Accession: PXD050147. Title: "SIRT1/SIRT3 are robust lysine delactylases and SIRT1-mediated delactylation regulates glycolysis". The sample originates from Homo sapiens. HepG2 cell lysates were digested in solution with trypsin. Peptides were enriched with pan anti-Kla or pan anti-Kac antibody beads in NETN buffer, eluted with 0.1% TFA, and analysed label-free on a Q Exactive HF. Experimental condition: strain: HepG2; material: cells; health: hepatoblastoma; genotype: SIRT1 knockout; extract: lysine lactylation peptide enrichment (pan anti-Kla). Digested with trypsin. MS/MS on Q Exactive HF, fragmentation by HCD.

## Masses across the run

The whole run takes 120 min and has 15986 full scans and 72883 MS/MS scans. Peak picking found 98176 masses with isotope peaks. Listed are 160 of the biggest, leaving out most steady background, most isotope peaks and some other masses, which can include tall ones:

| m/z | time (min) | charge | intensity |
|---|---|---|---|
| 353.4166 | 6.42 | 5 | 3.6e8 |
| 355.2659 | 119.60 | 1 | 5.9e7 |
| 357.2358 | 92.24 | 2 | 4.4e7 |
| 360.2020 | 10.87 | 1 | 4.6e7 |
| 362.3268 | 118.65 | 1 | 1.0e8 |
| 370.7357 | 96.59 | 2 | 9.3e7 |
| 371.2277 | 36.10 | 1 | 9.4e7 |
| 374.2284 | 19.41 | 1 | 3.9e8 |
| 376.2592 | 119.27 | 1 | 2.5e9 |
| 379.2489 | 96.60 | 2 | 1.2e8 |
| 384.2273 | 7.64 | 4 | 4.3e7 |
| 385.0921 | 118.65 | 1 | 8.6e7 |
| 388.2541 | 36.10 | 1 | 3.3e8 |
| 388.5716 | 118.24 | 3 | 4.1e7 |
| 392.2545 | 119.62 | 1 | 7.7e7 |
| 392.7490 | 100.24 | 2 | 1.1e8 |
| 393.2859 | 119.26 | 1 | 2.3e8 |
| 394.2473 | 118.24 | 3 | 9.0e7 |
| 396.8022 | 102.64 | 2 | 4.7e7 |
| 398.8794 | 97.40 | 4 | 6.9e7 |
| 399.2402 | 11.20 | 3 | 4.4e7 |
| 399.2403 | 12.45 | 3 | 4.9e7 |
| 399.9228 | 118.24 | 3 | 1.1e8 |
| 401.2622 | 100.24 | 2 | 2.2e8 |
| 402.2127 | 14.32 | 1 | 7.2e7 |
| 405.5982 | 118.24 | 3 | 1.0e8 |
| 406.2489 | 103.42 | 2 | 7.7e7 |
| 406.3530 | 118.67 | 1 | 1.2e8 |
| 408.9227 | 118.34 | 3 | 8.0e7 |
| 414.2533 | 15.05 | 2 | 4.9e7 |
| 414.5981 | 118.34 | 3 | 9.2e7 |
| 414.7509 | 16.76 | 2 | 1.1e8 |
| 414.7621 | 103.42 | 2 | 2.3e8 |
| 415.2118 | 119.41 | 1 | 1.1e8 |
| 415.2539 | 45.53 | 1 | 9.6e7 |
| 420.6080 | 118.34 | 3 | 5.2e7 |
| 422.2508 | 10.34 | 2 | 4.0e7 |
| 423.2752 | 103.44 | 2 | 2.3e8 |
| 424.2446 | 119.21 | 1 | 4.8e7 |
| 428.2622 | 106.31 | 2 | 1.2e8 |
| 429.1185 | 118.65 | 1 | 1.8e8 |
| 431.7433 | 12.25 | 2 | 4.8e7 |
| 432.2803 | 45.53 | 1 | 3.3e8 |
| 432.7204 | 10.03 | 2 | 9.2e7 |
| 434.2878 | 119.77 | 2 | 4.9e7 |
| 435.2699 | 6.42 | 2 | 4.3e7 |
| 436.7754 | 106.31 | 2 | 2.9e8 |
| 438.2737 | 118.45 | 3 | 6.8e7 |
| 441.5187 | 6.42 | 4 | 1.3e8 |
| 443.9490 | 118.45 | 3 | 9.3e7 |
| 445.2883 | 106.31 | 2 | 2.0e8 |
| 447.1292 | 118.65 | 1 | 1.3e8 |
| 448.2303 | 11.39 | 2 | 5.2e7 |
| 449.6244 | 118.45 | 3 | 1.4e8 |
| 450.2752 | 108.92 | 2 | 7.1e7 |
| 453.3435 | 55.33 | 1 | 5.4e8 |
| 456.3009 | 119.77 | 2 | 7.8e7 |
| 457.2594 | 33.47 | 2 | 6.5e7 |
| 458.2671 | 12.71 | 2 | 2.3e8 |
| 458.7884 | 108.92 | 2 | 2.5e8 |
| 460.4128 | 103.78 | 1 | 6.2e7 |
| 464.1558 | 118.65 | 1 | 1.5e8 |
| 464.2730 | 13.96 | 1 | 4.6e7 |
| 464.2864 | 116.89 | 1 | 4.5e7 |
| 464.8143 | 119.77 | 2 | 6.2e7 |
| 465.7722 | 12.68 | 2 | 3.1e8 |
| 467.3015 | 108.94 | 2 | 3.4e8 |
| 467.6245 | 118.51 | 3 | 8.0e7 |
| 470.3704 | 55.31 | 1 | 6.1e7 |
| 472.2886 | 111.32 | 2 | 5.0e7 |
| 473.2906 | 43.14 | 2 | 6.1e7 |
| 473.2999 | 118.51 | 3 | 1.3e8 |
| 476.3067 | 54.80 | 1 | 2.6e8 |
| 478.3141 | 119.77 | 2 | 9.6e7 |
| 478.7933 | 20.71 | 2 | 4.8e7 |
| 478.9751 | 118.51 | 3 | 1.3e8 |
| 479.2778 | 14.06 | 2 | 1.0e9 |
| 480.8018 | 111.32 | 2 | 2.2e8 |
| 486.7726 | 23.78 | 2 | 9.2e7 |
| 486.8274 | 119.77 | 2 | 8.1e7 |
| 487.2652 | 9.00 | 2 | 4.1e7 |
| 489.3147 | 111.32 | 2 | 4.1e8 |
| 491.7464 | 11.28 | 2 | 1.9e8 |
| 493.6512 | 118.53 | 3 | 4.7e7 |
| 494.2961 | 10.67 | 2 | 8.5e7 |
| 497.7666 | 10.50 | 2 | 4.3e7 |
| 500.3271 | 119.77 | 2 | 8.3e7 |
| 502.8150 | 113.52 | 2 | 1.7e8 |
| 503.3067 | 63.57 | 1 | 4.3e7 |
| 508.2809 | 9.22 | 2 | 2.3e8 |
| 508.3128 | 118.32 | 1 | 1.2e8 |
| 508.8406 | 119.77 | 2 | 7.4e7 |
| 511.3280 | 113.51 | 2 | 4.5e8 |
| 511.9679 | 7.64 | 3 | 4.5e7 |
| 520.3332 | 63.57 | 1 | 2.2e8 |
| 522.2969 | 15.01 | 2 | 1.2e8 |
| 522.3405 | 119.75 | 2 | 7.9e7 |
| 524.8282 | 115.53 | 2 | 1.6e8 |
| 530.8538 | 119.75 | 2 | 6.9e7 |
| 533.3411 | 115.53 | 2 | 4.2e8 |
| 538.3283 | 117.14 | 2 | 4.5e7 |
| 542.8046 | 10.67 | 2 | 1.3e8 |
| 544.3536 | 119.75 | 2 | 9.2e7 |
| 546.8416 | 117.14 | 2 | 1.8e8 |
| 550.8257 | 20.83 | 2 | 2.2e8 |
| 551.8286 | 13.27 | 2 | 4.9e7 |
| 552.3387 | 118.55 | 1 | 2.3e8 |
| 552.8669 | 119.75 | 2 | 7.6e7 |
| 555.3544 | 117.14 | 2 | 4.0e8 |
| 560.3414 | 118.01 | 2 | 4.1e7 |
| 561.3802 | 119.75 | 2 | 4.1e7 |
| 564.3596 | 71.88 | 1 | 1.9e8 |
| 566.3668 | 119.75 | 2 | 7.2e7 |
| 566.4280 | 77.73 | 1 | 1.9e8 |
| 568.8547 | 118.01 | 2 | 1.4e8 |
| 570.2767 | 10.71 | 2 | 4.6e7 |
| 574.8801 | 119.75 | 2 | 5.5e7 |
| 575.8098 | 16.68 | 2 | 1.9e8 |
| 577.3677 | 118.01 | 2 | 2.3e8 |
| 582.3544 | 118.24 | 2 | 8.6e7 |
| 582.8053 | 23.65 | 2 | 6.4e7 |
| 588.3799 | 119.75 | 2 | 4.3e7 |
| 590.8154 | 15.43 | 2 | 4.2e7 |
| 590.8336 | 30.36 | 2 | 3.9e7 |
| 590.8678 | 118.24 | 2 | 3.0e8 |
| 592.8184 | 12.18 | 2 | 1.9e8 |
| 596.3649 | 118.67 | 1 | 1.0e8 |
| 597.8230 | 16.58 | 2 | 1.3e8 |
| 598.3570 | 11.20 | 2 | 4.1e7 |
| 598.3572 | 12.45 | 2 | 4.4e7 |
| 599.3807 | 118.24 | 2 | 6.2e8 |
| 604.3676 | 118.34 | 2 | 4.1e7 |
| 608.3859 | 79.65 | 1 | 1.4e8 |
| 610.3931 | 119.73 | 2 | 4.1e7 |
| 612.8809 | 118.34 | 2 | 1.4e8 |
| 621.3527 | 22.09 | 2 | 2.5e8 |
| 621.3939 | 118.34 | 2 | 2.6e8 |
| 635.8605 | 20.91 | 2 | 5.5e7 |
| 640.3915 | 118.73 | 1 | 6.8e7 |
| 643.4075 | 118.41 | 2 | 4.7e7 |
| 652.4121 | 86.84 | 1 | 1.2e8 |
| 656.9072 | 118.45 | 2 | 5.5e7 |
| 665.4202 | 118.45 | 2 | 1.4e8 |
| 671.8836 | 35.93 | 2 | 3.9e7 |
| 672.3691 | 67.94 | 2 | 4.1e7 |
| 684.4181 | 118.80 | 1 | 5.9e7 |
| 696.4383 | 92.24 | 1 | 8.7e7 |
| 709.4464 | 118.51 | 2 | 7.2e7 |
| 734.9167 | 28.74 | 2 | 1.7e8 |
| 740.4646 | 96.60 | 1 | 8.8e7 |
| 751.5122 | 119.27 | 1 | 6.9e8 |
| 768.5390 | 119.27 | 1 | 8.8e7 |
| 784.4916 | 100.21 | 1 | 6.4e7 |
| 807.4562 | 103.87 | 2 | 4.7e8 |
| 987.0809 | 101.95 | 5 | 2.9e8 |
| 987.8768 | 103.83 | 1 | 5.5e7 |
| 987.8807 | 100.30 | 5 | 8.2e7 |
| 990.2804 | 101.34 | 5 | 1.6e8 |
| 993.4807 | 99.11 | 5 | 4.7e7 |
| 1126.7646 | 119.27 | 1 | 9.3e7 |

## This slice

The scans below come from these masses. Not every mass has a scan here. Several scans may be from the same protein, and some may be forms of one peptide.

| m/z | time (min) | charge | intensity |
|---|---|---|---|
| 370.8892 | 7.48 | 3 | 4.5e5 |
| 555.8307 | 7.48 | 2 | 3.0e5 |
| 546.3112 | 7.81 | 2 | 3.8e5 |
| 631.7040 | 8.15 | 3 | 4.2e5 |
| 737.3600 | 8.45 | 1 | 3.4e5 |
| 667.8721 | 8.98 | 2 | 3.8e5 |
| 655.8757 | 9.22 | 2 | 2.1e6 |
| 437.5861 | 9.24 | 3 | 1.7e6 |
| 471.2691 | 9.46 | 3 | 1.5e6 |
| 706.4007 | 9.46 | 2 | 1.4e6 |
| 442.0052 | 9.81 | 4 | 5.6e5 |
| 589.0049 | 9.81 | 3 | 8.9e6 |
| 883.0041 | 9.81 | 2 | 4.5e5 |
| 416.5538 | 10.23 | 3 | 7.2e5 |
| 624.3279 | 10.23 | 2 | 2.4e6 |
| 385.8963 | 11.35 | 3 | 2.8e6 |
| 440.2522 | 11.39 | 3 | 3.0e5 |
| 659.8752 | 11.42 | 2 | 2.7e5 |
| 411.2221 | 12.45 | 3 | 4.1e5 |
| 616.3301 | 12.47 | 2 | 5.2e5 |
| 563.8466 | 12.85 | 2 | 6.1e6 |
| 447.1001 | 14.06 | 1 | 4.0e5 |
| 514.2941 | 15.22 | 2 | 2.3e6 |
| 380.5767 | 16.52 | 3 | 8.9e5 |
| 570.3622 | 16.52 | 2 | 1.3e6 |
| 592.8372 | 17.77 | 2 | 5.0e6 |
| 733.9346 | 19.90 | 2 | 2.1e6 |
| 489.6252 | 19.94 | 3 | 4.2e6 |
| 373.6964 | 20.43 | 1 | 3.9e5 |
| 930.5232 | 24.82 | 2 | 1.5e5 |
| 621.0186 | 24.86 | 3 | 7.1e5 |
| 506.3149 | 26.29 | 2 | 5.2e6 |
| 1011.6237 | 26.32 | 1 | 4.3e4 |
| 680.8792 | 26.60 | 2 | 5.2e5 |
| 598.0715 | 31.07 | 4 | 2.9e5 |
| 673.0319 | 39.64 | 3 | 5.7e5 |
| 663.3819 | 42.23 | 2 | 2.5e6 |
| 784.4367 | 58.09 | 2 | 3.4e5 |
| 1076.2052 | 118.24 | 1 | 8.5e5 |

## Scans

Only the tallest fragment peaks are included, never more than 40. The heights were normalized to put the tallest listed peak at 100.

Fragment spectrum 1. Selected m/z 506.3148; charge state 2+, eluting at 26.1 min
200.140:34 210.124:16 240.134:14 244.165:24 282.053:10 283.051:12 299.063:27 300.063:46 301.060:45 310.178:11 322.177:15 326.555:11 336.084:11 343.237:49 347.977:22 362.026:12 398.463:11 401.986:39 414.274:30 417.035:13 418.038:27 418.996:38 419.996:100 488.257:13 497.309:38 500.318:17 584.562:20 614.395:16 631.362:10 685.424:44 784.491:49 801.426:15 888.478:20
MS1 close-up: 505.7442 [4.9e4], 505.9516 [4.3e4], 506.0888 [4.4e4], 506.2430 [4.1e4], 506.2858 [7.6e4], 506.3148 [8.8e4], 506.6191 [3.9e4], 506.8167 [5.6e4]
What it could be:
1. QVVAK(+72.02)APVK, probability 90%
Peak identities: {"784.491": "y7", "343.237": "y3", "685.424": "y6", "497.309": "parent-H2O++", "200.140": "a2", "414.274": "y4", "210.124": "b2-H2O", "614.395": "y5", "310.178": "b3-NH3"}

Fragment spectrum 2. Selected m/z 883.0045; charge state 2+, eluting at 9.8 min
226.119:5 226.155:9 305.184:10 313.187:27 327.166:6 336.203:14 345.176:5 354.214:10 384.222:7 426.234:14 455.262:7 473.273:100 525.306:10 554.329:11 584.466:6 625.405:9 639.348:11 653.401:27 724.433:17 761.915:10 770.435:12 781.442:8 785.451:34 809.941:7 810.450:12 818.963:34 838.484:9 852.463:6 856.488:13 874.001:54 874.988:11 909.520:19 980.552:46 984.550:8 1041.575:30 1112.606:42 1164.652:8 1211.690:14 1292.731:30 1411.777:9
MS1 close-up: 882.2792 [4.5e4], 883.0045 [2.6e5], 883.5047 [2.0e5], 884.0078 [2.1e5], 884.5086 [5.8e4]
What it could be:
1. KPQK(+72.02)VAGGAAPSKPASAK, probability 75%
Peak identities: {"473.273": "y5", "874.001": "parent-H2O++", "980.552": "b10", "1112.606": "y13", "785.451": "y8", "818.963": "y17++", "1292.731": "b13", "1041.575": "y12", "653.401": "b5", "313.187": "internal-PSK", "909.520": "b9", "724.433": "b6", "336.203": "b3-H2O", "1211.690": "y14", "426.234": "internal-PQK(+72.02)", "856.488": "y9", "810.450": "y17-NH3++", "770.435": "y16++", "554.329": "b4", "305.184": "y3", "525.306": "internal-PQK(+72.02)V", "761.915": "y16-NH3++", "354.214": "b3", "226.155": "b2", "838.484": "b8", "625.405": "a5", "1411.777": "y15", "1164.652": "b12", "984.550": "y11", "781.442": "b7", "455.262": "b9++", "384.222": "internal-APSK", "809.941": "b17++", "327.166": "internal-AAPS", "226.119": "internal-PQ"}

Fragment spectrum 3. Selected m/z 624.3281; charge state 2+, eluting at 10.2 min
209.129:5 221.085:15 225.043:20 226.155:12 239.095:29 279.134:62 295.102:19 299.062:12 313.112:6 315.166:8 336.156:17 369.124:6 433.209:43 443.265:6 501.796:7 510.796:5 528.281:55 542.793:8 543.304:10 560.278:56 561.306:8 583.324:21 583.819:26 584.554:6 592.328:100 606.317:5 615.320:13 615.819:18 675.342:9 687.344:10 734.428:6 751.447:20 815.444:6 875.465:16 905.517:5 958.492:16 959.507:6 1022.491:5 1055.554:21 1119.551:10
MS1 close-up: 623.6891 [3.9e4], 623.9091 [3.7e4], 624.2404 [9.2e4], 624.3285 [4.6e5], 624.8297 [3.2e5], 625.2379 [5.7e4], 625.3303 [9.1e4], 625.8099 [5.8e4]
What it could be:
1. KPM(+15.99)K(+72.02)NKPGPY, probability 85%
Peak identities: {"592.328": "parent-CH4SO++", "279.134": "y2", "560.278": "y9++", "528.281": "y9-CH4SO++", "433.209": "y4", "1055.554": "y9-CH4SO", "751.447": "b6-CH4SO", "615.819": "parent-NH3++", "336.156": "y3", "875.465": "y7", "615.320": "parent-H2O++", "226.155": "b2", "1119.551": "y9", "687.344": "b5", "675.342": "y6", "561.306": "y5", "443.265": "internal-K(+72.02)NK", "815.444": "b6", "905.517": "b8-CH4SO", "209.129": "b2-NH3", "1022.491": "y8"}

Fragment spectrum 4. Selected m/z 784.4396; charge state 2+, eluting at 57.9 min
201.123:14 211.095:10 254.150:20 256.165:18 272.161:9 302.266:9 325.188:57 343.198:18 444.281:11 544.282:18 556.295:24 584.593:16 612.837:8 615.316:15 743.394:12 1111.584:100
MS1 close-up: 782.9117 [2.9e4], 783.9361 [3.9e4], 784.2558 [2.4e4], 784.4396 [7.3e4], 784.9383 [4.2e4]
What it could be:
1. AALSLPAK(+72.02)QAPQGSR with an M+1 precursor, probability 40%
Peak identities: {"1111.584": "y10", "325.188": "b4-H2O", "556.295": "y10++", "544.282": "y5", "343.198": "b4", "256.165": "b3", "615.316": "y6", "201.123": "internal-LS", "272.161": "internal-AK(+72.02)", "612.837": "y11++"}

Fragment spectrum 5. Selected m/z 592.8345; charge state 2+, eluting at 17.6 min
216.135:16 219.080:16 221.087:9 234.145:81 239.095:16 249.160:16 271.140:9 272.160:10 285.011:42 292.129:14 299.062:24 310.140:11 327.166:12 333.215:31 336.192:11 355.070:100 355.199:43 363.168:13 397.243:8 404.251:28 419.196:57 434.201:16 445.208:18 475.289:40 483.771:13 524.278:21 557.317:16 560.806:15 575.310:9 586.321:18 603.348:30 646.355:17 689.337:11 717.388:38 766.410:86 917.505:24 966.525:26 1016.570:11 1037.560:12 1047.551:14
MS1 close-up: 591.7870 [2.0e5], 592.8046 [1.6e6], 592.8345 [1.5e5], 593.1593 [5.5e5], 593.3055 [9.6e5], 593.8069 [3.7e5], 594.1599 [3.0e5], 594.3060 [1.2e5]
What it could be:
1. APVK(+72.02)AATTPTR, probability 40%
Peak identities: {"717.388": "y7", "917.505": "y8", "646.355": "y6", "557.317": "y10++", "1016.570": "y9", "575.310": "y5"}

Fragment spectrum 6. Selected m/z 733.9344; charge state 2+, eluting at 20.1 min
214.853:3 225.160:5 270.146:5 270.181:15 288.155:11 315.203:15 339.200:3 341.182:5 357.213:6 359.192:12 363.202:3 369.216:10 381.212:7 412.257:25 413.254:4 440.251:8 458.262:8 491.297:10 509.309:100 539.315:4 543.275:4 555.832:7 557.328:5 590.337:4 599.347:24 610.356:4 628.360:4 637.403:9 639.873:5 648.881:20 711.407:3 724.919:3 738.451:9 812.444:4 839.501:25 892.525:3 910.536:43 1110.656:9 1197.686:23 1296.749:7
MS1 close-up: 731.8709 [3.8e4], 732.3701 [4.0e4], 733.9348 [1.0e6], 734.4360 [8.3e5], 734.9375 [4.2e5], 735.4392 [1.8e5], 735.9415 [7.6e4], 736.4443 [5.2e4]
What it could be:
1. AVVSK(+72.02)ATTKPPPAK, probability 75%
Peak identities: {"509.309": "y5", "910.536": "y9", "839.501": "y8", "412.257": "y4", "599.347": "y11++", "1197.686": "y11", "648.881": "y12++", "270.181": "b3", "315.203": "y3", "359.192": "internal-SK(+72.02)A", "288.155": "internal-SK(+72.02)", "637.403": "y6", "1110.656": "y10", "738.451": "y7", "458.262": "internal-VSK(+72.02)A", "555.832": "y10++", "1296.749": "y12", "357.213": "b4", "270.146": "internal-SK(+72.02)-H2O", "557.328": "b5", "639.873": "y12-H2O++", "341.182": "internal-SK(+72.02)A-H2O", "539.315": "b5-H2O", "590.337": "y11-H2O++", "610.356": "b6-H2O", "628.360": "b6", "812.444": "b8-H2O", "892.525": "y9-H2O", "339.200": "b4-H2O", "711.407": "b7-H2O", "363.202": "internal-PPPA"}

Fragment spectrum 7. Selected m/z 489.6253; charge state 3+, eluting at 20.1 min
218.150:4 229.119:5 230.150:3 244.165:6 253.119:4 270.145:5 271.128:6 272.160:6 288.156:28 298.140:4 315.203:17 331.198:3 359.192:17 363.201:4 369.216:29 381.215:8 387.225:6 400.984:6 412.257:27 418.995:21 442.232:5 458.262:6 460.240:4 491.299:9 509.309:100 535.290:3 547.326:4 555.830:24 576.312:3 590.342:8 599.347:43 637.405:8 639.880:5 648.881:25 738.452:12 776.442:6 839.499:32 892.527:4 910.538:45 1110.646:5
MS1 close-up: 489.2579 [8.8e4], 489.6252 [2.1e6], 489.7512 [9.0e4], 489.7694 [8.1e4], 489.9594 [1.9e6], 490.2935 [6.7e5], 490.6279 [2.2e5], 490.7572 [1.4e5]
What it could be:
1. AVVSK(+72.02)ATTKPPPAK, probability 75%
Peak identities: {"509.309": "y5", "910.538": "y9", "599.347": "y11++", "839.499": "y8", "369.216": "internal-VSK(+72.02)-H2O", "288.156": "internal-SK(+72.02)", "412.257": "y4", "648.881": "y12++", "555.830": "y10++", "359.192": "internal-SK(+72.02)A", "315.203": "y3", "738.452": "y7", "637.405": "y6", "590.342": "y11-H2O++", "272.160": "internal-K(+72.02)A", "244.165": "internal-K(+72.02)A-CO", "387.225": "internal-VSK(+72.02)", "458.262": "internal-VSK(+72.02)A", "270.145": "internal-SK(+72.02)-H2O", "639.880": "y12-H2O++", "1110.646": "y10", "363.201": "internal-PPPA", "218.150": "y2", "460.240": "internal-SK(+72.02)AT", "892.527": "y9-H2O", "331.198": "internal-TTK", "230.150": "internal-TK"}

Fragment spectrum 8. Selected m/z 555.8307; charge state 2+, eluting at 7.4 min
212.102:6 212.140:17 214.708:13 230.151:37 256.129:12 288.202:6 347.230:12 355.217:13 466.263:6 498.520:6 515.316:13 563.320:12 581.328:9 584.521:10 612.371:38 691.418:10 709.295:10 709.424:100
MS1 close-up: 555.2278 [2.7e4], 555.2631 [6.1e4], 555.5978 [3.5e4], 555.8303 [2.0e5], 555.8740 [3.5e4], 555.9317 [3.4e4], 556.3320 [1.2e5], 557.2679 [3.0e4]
What it could be:
1. ATTKPPPAK(+72.02)K, probability 35%
Peak identities: {"709.424": "y6", "612.371": "y5", "230.151": "internal-TK", "212.140": "internal-TK-H2O", "515.316": "y4", "355.217": "y6++", "563.320": "internal-PPPAK(+72.02)", "347.230": "y2", "256.129": "b3-H2O", "466.263": "internal-PPAK(+72.02)"}

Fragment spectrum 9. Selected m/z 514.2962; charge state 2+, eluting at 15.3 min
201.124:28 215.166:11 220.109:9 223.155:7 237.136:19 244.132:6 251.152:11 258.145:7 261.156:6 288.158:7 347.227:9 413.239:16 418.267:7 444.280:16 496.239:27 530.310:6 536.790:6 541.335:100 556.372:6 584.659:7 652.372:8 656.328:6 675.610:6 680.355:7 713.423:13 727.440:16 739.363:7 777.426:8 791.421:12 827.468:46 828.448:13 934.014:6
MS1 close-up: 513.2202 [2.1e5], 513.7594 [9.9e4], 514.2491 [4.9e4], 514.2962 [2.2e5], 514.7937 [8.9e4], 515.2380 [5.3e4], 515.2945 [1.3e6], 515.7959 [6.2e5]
What it could be:
1. SLGTQPPK(+72.02)K, probability 70%
Peak identities: {"541.335": "y4", "827.468": "y7", "201.124": "b2", "444.280": "y3", "347.227": "y2", "652.372": "y5-NH3", "258.145": "b3"}

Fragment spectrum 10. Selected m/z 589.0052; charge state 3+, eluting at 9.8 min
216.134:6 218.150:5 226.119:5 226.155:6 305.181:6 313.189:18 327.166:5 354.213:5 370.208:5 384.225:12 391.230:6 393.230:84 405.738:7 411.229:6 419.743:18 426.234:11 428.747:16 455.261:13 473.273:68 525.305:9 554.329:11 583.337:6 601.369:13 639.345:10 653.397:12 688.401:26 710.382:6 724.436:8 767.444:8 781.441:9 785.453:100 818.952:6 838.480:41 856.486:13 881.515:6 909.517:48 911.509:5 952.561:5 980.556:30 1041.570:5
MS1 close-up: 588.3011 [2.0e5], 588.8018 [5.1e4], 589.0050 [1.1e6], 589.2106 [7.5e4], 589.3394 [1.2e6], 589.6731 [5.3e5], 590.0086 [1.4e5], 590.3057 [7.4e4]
What it could be:
1. KPQK(+72.02)VAGGAAPSKPASAK, probability 70%
Peak identities: {"785.453": "y8", "393.230": "y8++", "473.273": "y5", "909.517": "b9", "838.480": "b8", "980.556": "b10", "688.401": "y7", "313.189": "internal-PSK", "419.743": "b8++", "428.747": "y9++", "455.261": "b9++", "601.369": "y6", "856.486": "y9", "384.225": "y8-H2O++", "653.397": "b5", "554.329": "b4", "426.234": "internal-PQK(+72.02)", "525.305": "internal-PQK(+72.02)V", "767.444": "y8-H2O", "724.436": "b6", "226.155": "b2", "411.229": "b8-NH3++", "305.181": "y3", "391.230": "b7++", "216.134": "internal-SK", "818.952": "y17++", "881.515": "a9", "218.150": "y2", "952.561": "a10", "354.213": "b3", "327.166": "internal-AAPS", "226.119": "internal-PQ", "1041.570": "y12"}

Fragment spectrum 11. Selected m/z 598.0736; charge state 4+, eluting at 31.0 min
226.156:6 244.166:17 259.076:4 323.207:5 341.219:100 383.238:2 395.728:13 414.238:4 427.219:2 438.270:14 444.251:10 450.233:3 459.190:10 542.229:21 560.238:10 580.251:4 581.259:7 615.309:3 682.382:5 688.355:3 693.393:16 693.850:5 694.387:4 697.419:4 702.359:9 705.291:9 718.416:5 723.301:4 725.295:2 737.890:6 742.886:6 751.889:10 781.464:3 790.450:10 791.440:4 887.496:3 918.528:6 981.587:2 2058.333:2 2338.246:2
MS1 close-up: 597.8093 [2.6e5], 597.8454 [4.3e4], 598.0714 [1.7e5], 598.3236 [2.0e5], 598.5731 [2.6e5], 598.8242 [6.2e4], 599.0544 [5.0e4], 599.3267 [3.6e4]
What it could be:
1. K(+72.02)PM(+15.99)KNKPGPYSSVPPPSAPPPK, probability 25%
2. KPM(+15.99)K(+72.02)NKPGPYSSVPPPSAPPPK, probability 5%
3. KPM(+15.99)KNK(+72.02)PGPYSSVPPPSAPPPK, probability 5%
Peak identities (best match): {"341.219": "y3", "244.166": "y2", "693.393": "y7", "438.270": "y4", "395.728": "y8++", "751.889": "b13++", "444.251": "y9++", "790.450": "y8", "702.359": "b12++", "742.886": "b13-H2O++", "226.156": "y2-H2O", "693.850": "b12-NH3++", "323.207": "y3-H2O", "887.496": "y9", "450.233": "internal-PPPSA", "615.309": "b10++"}

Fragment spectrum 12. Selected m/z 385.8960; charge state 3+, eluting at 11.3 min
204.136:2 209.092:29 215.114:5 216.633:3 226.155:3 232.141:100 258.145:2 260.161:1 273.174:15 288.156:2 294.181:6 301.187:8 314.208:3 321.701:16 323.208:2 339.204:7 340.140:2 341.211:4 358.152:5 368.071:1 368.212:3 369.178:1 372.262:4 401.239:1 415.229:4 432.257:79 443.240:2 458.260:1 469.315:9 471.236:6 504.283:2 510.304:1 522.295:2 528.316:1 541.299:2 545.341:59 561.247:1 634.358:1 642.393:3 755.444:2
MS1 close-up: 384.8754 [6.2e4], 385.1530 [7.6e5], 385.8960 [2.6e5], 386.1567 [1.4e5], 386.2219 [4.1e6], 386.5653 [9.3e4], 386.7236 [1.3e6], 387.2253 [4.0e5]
What it could be:
1. K(+72.02)SLGTQPPKK, probability 40%
Peak identities: {"469.315": "y4", "372.262": "y3", "288.156": "b2", "755.444": "y7", "541.299": "b5-H2O", "401.239": "b3", "458.260": "b4", "260.161": "a2"}

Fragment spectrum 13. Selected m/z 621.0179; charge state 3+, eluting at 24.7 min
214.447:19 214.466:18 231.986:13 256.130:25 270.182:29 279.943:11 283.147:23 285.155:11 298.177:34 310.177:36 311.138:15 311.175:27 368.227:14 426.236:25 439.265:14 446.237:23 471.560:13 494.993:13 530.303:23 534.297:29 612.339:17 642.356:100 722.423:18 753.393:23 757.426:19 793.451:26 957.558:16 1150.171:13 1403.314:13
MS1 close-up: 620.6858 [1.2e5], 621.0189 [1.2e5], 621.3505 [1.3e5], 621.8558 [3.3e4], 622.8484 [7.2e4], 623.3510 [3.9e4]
What it could be:
1. SPAVKPAAAPK(+72.02)QPVGGGQK with an M+1 precursor, probability 40%
Peak identities: {"642.356": "y7", "534.297": "y10++", "793.451": "b9", "426.236": "internal-PK(+72.02)Q", "256.130": "b3", "753.393": "y8-NH3", "446.237": "y5", "722.423": "b8", "368.227": "internal-KPAA"}

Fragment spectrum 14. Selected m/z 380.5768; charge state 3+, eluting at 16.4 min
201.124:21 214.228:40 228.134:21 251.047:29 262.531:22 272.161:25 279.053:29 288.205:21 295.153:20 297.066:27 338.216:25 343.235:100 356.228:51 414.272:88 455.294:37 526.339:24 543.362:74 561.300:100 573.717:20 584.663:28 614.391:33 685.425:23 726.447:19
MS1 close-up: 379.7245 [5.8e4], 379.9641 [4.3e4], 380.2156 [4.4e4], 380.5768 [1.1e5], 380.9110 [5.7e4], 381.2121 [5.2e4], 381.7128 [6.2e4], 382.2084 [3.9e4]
Relative to scan 1, this peptide measures about 128.09 Da heavier. Recurring here: scan 1's y3, y4, y5 and y6.
What it could be:
1. KQVVAK(+72.02)APVK, probability 75%
Peak identities: {"343.235": "y3", "414.272": "y4", "356.228": "b3", "455.294": "b4", "614.391": "y5", "338.216": "b3-H2O", "272.161": "internal-AK(+72.02)", "526.339": "b5", "685.425": "y6", "228.134": "internal-QV", "726.447": "b6"}

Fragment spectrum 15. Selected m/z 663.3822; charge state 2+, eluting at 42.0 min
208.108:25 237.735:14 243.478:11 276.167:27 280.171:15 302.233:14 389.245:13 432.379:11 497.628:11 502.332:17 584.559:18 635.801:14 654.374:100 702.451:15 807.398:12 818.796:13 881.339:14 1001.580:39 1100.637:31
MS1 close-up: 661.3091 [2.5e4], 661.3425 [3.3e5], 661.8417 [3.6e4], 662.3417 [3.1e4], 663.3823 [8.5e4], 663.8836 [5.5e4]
What it could be:
1. QPVGGGQK(+72.02)LLTR, probability 75%
Peak identities: {"654.374": "parent-H2O++", "1001.580": "y9", "1100.637": "y10", "276.167": "y2", "208.108": "b2-H2O", "502.332": "y4", "702.451": "y5", "389.245": "y3", "807.398": "b8-NH3"}

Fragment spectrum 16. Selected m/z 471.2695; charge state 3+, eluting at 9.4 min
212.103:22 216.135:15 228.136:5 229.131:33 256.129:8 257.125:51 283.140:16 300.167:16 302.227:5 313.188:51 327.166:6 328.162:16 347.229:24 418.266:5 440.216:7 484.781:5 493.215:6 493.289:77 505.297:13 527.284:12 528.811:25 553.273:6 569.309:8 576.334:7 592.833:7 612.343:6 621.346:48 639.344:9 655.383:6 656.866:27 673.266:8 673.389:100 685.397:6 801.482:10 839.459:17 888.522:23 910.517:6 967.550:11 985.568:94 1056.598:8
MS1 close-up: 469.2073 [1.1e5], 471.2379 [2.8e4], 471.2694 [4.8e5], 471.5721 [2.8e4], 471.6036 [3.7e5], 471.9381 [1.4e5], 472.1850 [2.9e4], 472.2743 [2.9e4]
What it could be:
1. VAGGAAPSKPASAK(+72.02)K, probability 75%
Peak identities: {"673.389": "y6", "985.568": "y9", "493.289": "y9++", "313.188": "internal-PSK", "257.125": "internal-AGGA", "621.346": "y13++", "656.866": "y14++", "528.811": "y10++", "347.229": "y2", "888.522": "y8", "216.135": "internal-SK", "505.297": "y4", "527.284": "internal-PASAK(+72.02)", "967.550": "y9-H2O", "801.482": "y7", "1056.598": "y10", "256.129": "internal-APS", "576.334": "y5", "592.833": "y12++", "612.343": "y13-H2O++", "327.166": "internal-AAPS", "655.383": "y6-H2O", "418.266": "y3", "228.136": "b3"}

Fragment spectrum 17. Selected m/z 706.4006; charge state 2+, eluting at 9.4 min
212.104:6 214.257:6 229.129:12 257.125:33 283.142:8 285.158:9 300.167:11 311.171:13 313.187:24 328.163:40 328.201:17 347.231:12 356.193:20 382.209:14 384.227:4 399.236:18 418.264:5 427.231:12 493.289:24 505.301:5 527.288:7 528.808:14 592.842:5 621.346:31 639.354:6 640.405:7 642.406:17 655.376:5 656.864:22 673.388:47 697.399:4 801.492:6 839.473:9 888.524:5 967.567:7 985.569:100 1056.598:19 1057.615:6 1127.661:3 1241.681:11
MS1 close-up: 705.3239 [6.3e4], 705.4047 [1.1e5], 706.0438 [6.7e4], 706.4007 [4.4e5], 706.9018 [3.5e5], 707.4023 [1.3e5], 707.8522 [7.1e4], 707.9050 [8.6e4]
What it could be:
1. VAGGAAPSKPASAK(+72.02)K, probability 75%
Peak identities: {"985.569": "y9", "673.388": "y6", "257.125": "internal-AGGA", "621.346": "y13++", "493.289": "y9++", "313.187": "internal-PSK", "656.864": "y14++", "356.193": "b5", "1056.598": "y10", "399.236": "a6", "328.201": "a5", "528.808": "y10++", "347.231": "y2", "427.231": "b6", "1241.681": "y13", "285.158": "b4", "527.288": "internal-PASAK(+72.02)", "967.567": "y9-H2O", "801.492": "y7", "592.842": "y12++", "655.376": "y6-H2O", "418.264": "y3", "505.301": "y4", "888.524": "y8", "384.227": "internal-APSK", "697.399": "parent-H2O++", "1127.661": "y11"}

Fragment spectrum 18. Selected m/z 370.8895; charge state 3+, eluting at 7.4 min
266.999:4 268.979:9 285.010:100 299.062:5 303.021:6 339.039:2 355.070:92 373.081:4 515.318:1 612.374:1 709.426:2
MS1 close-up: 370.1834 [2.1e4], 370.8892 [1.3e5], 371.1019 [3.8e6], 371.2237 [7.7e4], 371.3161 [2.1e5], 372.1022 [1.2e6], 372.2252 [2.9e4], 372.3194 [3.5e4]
What it could be:
1. ATTKPPPAK(+72.02)K, probability 40%
Peak identities: {"709.426": "y6", "515.318": "y4", "612.374": "y5"}

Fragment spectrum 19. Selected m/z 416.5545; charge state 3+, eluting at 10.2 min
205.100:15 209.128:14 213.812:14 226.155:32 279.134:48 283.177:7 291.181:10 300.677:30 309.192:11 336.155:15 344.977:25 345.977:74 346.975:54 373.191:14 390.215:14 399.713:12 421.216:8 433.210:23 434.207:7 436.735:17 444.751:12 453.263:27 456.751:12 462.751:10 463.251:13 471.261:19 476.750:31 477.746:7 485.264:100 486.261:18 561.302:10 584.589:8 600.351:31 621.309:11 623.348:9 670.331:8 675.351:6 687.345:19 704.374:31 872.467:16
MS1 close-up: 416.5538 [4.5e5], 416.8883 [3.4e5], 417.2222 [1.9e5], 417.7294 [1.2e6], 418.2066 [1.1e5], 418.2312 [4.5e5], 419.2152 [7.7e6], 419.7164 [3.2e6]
The same neutral mass as scan 3, at another charge and at about the same time. The peaks in common include that scan's b2, b5, y2, y3, y4, y5 and y6.
What it could be:
1. KPM(+15.99)K(+72.02)NKPGPY, probability 85%
Peak identities: {"485.264": "b8++", "279.134": "y2", "226.155": "b2", "476.750": "b8-NH3++", "433.210": "y4", "687.345": "b5", "336.155": "y3", "209.128": "b2-NH3", "373.191": "b3", "399.713": "b6-NH3++", "456.751": "b7++", "309.192": "b3-CH4SO", "561.302": "y5", "623.348": "b5-CH4SO", "670.331": "b5-NH3", "283.177": "internal-KPG", "675.351": "y6"}

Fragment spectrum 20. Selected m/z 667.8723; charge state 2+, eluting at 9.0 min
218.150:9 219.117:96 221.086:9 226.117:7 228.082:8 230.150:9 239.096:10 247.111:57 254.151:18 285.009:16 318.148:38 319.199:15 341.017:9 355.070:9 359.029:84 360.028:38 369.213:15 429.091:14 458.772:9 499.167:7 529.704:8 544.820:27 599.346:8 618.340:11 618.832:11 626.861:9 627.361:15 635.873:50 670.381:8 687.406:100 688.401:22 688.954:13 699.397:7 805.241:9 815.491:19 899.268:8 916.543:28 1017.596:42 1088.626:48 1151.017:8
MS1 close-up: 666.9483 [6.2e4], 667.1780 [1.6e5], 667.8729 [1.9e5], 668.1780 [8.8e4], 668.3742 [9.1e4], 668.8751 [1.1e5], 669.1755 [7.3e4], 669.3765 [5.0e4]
What it could be:
1. M(+15.99)VATTKPK(+72.02)ATAK, probability 70%
Peak identities: {"687.406": "y6", "219.117": "a2", "247.111": "b2", "635.873": "parent-CH4SO++", "1088.626": "y10", "1017.596": "y9", "318.148": "b3", "916.543": "y8", "544.820": "y10++", "815.491": "y7", "254.151": "b3-CH4SO", "319.199": "y3", "369.213": "internal-PK(+72.02)A", "218.150": "y2", "230.150": "internal-TK", "458.772": "y8++", "670.381": "y6-NH3"}

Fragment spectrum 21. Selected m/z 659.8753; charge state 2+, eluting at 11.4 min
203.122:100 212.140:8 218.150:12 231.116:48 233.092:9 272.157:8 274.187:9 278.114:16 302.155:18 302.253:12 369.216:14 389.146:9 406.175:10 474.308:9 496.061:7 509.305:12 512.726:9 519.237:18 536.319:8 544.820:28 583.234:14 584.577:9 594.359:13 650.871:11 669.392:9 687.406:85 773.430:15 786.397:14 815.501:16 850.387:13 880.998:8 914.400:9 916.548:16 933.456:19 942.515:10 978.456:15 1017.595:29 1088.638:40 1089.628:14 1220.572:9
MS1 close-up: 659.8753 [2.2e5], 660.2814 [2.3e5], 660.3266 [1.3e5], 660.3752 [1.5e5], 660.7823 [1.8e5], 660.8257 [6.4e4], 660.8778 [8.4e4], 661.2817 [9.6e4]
What it could be:
1. MVATTKPK(+72.02)ATAK, probability 65%
Peak identities: {"203.122": "a2", "687.406": "y6", "231.116": "b2", "1088.638": "y10", "1017.595": "y9", "544.820": "y10++", "302.155": "b3", "815.501": "y7", "916.548": "y8", "369.216": "internal-PK(+72.02)A", "594.359": "y11++", "218.150": "y2", "509.305": "y9++", "650.871": "parent-H2O++", "669.392": "y6-H2O"}

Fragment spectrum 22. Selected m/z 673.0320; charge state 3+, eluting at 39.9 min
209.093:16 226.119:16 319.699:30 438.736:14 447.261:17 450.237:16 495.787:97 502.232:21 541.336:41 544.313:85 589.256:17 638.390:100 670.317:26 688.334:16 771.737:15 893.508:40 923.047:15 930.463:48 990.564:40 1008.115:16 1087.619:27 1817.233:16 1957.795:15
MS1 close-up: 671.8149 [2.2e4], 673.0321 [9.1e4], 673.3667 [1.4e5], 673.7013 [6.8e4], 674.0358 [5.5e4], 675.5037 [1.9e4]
What it could be:
1. NKPGPYSSVPPPSAPPPK(+72.02)K, probability 25%
2. NKPGPYSSVPPPSAPPPKK(+72.02), probability 15%
Peak identities (best match): {"638.390": "y5", "495.787": "y9++", "544.313": "y10++", "930.463": "b9", "541.336": "y4", "990.564": "y9", "893.508": "y8", "319.699": "y5++", "1087.619": "y10", "502.232": "internal-PGPYS", "447.261": "y8++", "450.237": "internal-PPPSA", "226.119": "b2-NH3"}

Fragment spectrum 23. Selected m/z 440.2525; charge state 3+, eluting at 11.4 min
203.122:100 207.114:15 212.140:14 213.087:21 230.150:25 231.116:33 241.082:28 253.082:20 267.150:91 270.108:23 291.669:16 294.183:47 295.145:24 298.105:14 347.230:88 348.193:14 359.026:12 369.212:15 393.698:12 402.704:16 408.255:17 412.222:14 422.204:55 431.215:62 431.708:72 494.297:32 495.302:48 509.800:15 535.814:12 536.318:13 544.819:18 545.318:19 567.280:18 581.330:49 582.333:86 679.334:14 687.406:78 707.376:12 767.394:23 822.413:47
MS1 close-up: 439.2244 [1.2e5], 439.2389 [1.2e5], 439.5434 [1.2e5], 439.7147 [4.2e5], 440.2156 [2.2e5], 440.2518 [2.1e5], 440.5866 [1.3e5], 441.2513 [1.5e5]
What it could be:
1. MVATTKPK(+72.02)ATAK, probability 25%
2. MVATTKPKATAK(+72.02), probability 10%
Peak identities (best match): {"203.122": "a2", "687.406": "y6", "231.116": "b2", "545.318": "y10++ isotope", "544.819": "y10++", "408.255": "y7++", "536.318": "y10-H2O++ isotope", "535.814": "y10-H2O++"}

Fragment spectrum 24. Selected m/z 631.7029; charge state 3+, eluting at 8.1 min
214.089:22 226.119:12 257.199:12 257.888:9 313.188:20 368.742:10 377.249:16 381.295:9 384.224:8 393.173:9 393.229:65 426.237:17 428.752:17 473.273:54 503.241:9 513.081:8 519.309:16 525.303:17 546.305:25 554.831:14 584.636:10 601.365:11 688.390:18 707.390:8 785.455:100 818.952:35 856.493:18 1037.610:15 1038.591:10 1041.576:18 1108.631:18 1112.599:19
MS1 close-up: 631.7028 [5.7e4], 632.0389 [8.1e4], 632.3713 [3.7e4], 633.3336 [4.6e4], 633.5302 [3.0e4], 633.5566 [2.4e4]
What it could be:
1. KKPQK(+72.02)VAGGAAPSKPASAK, probability 35%
Peak identities: {"785.455": "y8", "393.229": "y8++", "473.273": "y5", "818.952": "y17++", "546.305": "b11-NH3++", "313.188": "internal-PSK", "1112.599": "y13", "1108.631": "b11", "856.493": "y9", "1041.576": "y12", "688.390": "y7", "428.752": "y9++", "525.303": "internal-PQK(+72.02)V", "426.237": "internal-PQK(+72.02)", "519.309": "b10++", "1037.610": "b10", "554.831": "b11++", "257.199": "b2", "226.119": "internal-PQ", "601.365": "y6", "384.224": "y8-H2O++"}

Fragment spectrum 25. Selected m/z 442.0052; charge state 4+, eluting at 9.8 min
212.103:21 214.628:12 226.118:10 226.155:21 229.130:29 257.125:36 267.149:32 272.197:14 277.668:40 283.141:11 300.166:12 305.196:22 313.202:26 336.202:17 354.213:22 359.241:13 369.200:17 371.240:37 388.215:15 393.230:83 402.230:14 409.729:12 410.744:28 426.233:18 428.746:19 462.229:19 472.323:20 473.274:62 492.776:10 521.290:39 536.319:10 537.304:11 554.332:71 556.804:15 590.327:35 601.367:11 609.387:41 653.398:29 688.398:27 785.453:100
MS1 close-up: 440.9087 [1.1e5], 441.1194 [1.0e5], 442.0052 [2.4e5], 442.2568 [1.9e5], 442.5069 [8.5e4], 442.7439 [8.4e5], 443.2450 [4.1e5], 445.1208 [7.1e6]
What it could be:
1. KPQK(+72.02)VAGGAAPSKPASAK, probability 75%
Peak identities: {"785.453": "y8", "393.230": "y8++", "554.332": "b4", "473.274": "y5", "277.668": "b4++", "521.290": "y12++", "257.125": "internal-AGGA", "653.398": "b5", "688.398": "y7", "354.213": "b3", "226.155": "b2", "428.746": "y9++", "426.233": "internal-PQK(+72.02)", "336.202": "b3-H2O", "556.804": "y13++", "601.367": "y6", "537.304": "b4-NH3", "226.118": "internal-PQ", "536.319": "b4-H2O", "492.776": "y11++"}

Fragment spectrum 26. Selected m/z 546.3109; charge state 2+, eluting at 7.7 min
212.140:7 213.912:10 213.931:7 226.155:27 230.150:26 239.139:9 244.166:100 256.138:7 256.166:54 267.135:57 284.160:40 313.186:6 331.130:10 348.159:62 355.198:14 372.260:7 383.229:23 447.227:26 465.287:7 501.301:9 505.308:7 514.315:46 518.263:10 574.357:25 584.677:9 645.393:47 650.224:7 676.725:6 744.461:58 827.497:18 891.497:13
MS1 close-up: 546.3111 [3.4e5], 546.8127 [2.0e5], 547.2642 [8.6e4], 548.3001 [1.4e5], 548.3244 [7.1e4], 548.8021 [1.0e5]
What it could be:
1. K(+72.02)M(+15.99)VATTKPK, probability 75%
Peak identities: {"244.166": "y2", "348.159": "b2", "744.461": "y7", "645.393": "y6", "284.160": "b2-CH4SO", "226.155": "y2-H2O", "230.150": "internal-TK", "447.227": "b3", "574.357": "y5", "383.229": "b3-CH4SO", "827.497": "y8-CH4SO", "891.497": "y8", "331.130": "b2-NH3", "518.263": "b4", "372.260": "y3", "212.140": "internal-TK-H2O"}

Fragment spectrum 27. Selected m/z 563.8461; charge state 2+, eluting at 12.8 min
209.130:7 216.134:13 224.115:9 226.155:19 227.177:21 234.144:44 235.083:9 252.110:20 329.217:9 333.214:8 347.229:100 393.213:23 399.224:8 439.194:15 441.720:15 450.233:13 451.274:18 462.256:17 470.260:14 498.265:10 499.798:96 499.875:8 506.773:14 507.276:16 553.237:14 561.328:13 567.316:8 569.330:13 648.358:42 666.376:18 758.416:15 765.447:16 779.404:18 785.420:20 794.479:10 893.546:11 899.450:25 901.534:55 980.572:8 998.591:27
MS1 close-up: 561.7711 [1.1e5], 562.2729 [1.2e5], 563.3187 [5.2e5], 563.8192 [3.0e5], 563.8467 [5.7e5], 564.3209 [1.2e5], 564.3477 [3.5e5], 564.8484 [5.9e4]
What it could be:
1. KPPTK(+72.02)AVVSK, probability 70%
Peak identities: {"499.798": "y9++", "901.534": "y8", "234.144": "y2", "998.591": "y9", "226.155": "b2", "451.274": "y8++", "470.260": "internal-PTK(+72.02)A", "569.330": "internal-PTK(+72.02)AV", "216.134": "y2-H2O", "893.546": "b8", "794.479": "b7", "567.316": "internal-PPTK(+72.02)A", "333.214": "y3", "399.224": "internal-PTK(+72.02)", "980.572": "b9", "209.130": "b2-NH3"}

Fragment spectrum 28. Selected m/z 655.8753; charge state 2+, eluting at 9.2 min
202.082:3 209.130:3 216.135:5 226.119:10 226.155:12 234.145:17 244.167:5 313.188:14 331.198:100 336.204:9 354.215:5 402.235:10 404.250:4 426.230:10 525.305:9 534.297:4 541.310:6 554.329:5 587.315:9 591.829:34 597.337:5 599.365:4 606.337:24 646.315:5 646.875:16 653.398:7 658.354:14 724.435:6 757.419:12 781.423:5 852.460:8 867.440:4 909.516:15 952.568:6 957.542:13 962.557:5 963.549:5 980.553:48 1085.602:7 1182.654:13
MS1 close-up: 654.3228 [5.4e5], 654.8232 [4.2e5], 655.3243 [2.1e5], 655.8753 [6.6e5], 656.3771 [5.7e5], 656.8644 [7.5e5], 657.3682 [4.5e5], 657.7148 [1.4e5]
What it could be:
1. KPQK(+72.02)VAGGAAPSK, probability 90%
Peak identities: {"331.198": "y3", "980.553": "b10", "591.829": "y12++", "234.145": "y2", "646.875": "parent-H2O++", "909.516": "b9", "313.188": "y3-H2O", "658.354": "y8", "957.542": "y10", "1182.654": "y12", "226.155": "b2", "757.419": "y9", "402.235": "y4", "226.119": "internal-PQ", "336.204": "b3-H2O", "587.315": "y7", "525.305": "internal-PQK(+72.02)V", "653.398": "b5", "1085.602": "y11", "724.435": "b6", "554.329": "b4", "354.215": "b3", "216.135": "y2-H2O", "534.297": "y11-H2O++", "209.130": "b2-NH3"}

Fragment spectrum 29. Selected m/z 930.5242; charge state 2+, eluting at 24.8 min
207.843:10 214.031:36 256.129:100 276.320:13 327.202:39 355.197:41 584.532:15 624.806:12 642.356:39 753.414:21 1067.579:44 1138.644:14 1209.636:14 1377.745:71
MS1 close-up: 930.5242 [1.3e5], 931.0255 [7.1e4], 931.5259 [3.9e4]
What it could be:
1. SPAVKPAAAPK(+72.02)QPVGGGQK, probability 40%
Peak identities: {"256.129": "b3", "1377.745": "y14", "1067.579": "y10", "355.197": "b4", "327.202": "a4", "642.356": "y7", "753.414": "y15++", "1209.636": "y12"}

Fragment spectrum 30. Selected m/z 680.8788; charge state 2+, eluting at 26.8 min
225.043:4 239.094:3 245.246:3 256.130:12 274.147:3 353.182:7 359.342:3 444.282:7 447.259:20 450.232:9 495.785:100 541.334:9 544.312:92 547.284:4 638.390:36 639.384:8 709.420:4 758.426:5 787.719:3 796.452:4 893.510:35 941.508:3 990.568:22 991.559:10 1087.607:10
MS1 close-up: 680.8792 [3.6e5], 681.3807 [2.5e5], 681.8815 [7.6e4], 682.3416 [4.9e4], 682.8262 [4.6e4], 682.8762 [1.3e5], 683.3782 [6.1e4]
What it could be:
1. SSVPPPSAPPPK(+72.02)K, probability 80%
2. SSVPPPSAPPPKK(+72.02), probability 5%
Peak identities (best match): {"495.785": "y9++", "544.312": "y10++", "638.390": "y5", "893.510": "y8", "990.568": "y9", "447.259": "y8++", "256.130": "b3-H2O", "1087.607": "y10", "450.232": "b5-H2O", "541.334": "y4", "353.182": "b4-H2O", "444.282": "y3", "547.284": "b6-H2O", "796.452": "y7", "709.420": "y6"}

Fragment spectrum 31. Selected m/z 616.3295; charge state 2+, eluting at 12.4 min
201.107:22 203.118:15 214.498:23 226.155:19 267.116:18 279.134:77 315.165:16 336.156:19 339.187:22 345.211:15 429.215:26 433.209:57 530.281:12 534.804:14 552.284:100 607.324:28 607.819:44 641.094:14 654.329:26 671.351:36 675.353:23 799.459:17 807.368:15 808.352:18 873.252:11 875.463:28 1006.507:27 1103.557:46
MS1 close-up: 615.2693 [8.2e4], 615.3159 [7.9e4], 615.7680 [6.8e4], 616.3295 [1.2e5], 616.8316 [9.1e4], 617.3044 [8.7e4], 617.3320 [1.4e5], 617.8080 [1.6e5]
Against scan 3, the neutral mass is about 16.00 Da lighter. Shared peaks include scan 3's b2, y2, y3, y4, y6 and y7. Shifted by that mass, divided by the ion's charge: scan 3's b5 to 671.351, b6 to 799.459, y8 to 1006.507, y9 to 1103.557, y9++ to 552.284.
What it could be:
1. KPMK(+72.02)NKPGPY, probability 90%
Peak identities: {"552.284": "y9++", "279.134": "y2", "433.209": "y4", "1103.557": "y9", "607.819": "parent-NH3++", "671.351": "b5", "875.463": "y7", "607.324": "parent-H2O++", "1006.507": "y8", "654.329": "b5-NH3", "429.215": "internal-PMK(+72.02)", "675.353": "y6", "339.187": "b3-H2O", "226.155": "b2", "336.156": "y3", "799.459": "b6", "315.165": "internal-K(+72.02)N"}

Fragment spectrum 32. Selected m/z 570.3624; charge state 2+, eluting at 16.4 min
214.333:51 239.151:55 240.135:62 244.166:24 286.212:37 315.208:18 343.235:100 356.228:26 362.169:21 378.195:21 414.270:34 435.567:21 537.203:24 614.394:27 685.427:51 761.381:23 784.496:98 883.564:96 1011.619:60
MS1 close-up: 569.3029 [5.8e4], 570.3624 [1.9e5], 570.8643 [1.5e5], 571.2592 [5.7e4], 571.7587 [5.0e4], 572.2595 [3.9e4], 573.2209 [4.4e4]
Relative to scan 1, the neutral mass is about 128.10 Da heavier. Shared peaks include that scan's y3, y4, y5, y6 and y7.
What it could be:
1. KQVVAK(+72.02)APVK, probability 75%
Peak identities: {"343.235": "y3", "784.496": "y7", "883.564": "y8", "240.135": "b2-NH3", "1011.619": "y9", "239.151": "b2-H2O", "685.427": "y6", "414.270": "y4", "614.394": "y5", "356.228": "b3"}

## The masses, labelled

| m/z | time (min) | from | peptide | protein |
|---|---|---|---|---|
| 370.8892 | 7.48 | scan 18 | ATTKPPPAK(+72.02)K (only a guess) | NOLC1, if the peptide is right |
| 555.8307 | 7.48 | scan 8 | ATTKPPPAK(+72.02)K (only a guess) | NOLC1, if the peptide is right |
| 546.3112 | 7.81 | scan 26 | K(+72.02)M(+15.99)VATTKPK (uncertain) | NOLC1, if the peptide is right |
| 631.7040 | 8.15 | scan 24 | KKPQK(+72.02)VAGGAAPSKPASAK (only a guess) | NOLC1, if the peptide is right |
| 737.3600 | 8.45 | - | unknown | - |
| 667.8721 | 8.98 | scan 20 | M(+15.99)VATTKPK(+72.02)ATAK (uncertain) | NOLC1, if the peptide is right |
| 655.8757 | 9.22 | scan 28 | KPQK(+72.02)VAGGAAPSK | NOLC1 |
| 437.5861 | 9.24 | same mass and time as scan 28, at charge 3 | KPQK(+72.02)VAGGAAPSK | NOLC1 |
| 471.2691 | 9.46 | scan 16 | VAGGAAPSKPASAK(+72.02)K (uncertain) | NOLC1, if the peptide is right |
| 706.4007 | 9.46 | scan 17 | VAGGAAPSKPASAK(+72.02)K (uncertain) | NOLC1, if the peptide is right |
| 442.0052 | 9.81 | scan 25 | KPQK(+72.02)VAGGAAPSKPASAK (uncertain) | NOLC1, if the peptide is right |
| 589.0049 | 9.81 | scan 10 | KPQK(+72.02)VAGGAAPSKPASAK (uncertain) | NOLC1, if the peptide is right |
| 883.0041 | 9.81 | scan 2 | KPQK(+72.02)VAGGAAPSKPASAK (uncertain) | NOLC1, if the peptide is right |
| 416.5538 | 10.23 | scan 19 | KPM(+15.99)K(+72.02)NKPGPY | NOLC1 |
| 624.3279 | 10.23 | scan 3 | KPM(+15.99)K(+72.02)NKPGPY | NOLC1 |
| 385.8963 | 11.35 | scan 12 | K(+72.02)SLGTQPPKK (only a guess) | NOLC1, if the peptide is right |
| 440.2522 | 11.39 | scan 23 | MVATTKPK(+72.02)ATAK (only a guess) | NOLC1, if the peptide is right |
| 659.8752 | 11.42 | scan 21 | MVATTKPK(+72.02)ATAK (uncertain) | NOLC1, if the peptide is right |
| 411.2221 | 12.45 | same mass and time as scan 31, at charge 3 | KPMK(+72.02)NKPGPY | NOLC1 |
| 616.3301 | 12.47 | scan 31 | KPMK(+72.02)NKPGPY | NOLC1 |
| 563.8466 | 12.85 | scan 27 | KPPTK(+72.02)AVVSK (uncertain) | NOLC1, if the peptide is right |
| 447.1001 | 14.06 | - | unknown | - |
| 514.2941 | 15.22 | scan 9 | SLGTQPPK(+72.02)K (uncertain) | NOLC1, if the peptide is right |
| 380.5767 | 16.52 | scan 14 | KQVVAK(+72.02)APVK (uncertain) | NOLC1, if the peptide is right |
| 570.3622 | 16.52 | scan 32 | KQVVAK(+72.02)APVK (uncertain) | NOLC1, if the peptide is right |
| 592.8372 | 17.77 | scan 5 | APVK(+72.02)AATTPTR (only a guess) | NOLC1, if the peptide is right |
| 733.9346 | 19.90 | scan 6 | AVVSK(+72.02)ATTKPPPAK (uncertain) | NOLC1, if the peptide is right |
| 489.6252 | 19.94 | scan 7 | AVVSK(+72.02)ATTKPPPAK (uncertain) | NOLC1, if the peptide is right |
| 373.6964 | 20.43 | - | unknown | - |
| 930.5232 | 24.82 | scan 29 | SPAVKPAAAPK(+72.02)QPVGGGQK (only a guess) | NOLC1, if the peptide is right |
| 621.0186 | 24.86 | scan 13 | SPAVKPAAAPK(+72.02)QPVGGGQK with an M+1 precursor (only a guess) | NOLC1, if the peptide is right |
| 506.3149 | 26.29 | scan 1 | QVVAK(+72.02)APVK | NOLC1 |
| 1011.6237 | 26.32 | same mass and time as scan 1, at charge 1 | QVVAK(+72.02)APVK | NOLC1 |
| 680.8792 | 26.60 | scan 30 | SSVPPPSAPPPK(+72.02)K (site uncertain) | NOLC1 |
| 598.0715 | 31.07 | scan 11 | K(+72.02)PM(+15.99)KNKPGPYSSVPPPSAPPPK (only a guess) | NOLC1, if the peptide is right |
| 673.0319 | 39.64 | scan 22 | NKPGPYSSVPPPSAPPPK(+72.02)K (only a guess) | NOLC1, if the peptide is right |
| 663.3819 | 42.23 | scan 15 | QPVGGGQK(+72.02)LLTR (uncertain) | NOLC1, if the peptide is right |
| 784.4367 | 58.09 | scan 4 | AALSLPAK(+72.02)QAPQGSR with an M+1 precursor (only a guess) | NOLC1, if the peptide is right |
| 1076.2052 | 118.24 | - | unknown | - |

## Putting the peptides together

- Scans 1, 3, 19, 28, 30 and 31: 4 peptides of Nucleolar and coiled-body phosphoprotein 1 (NOLC1, Q14978). These scans cover residues 247-255, 280-302 and 493-505 of its 699 residues. Scans 2, 4, 5, 6, 7, 8, 9, 10, 11, 12, 13, 14, 15, 16, 17, 18, 20, 21, 22, 23, 24, 25, 26, 27, 29 and 32 may belong here too.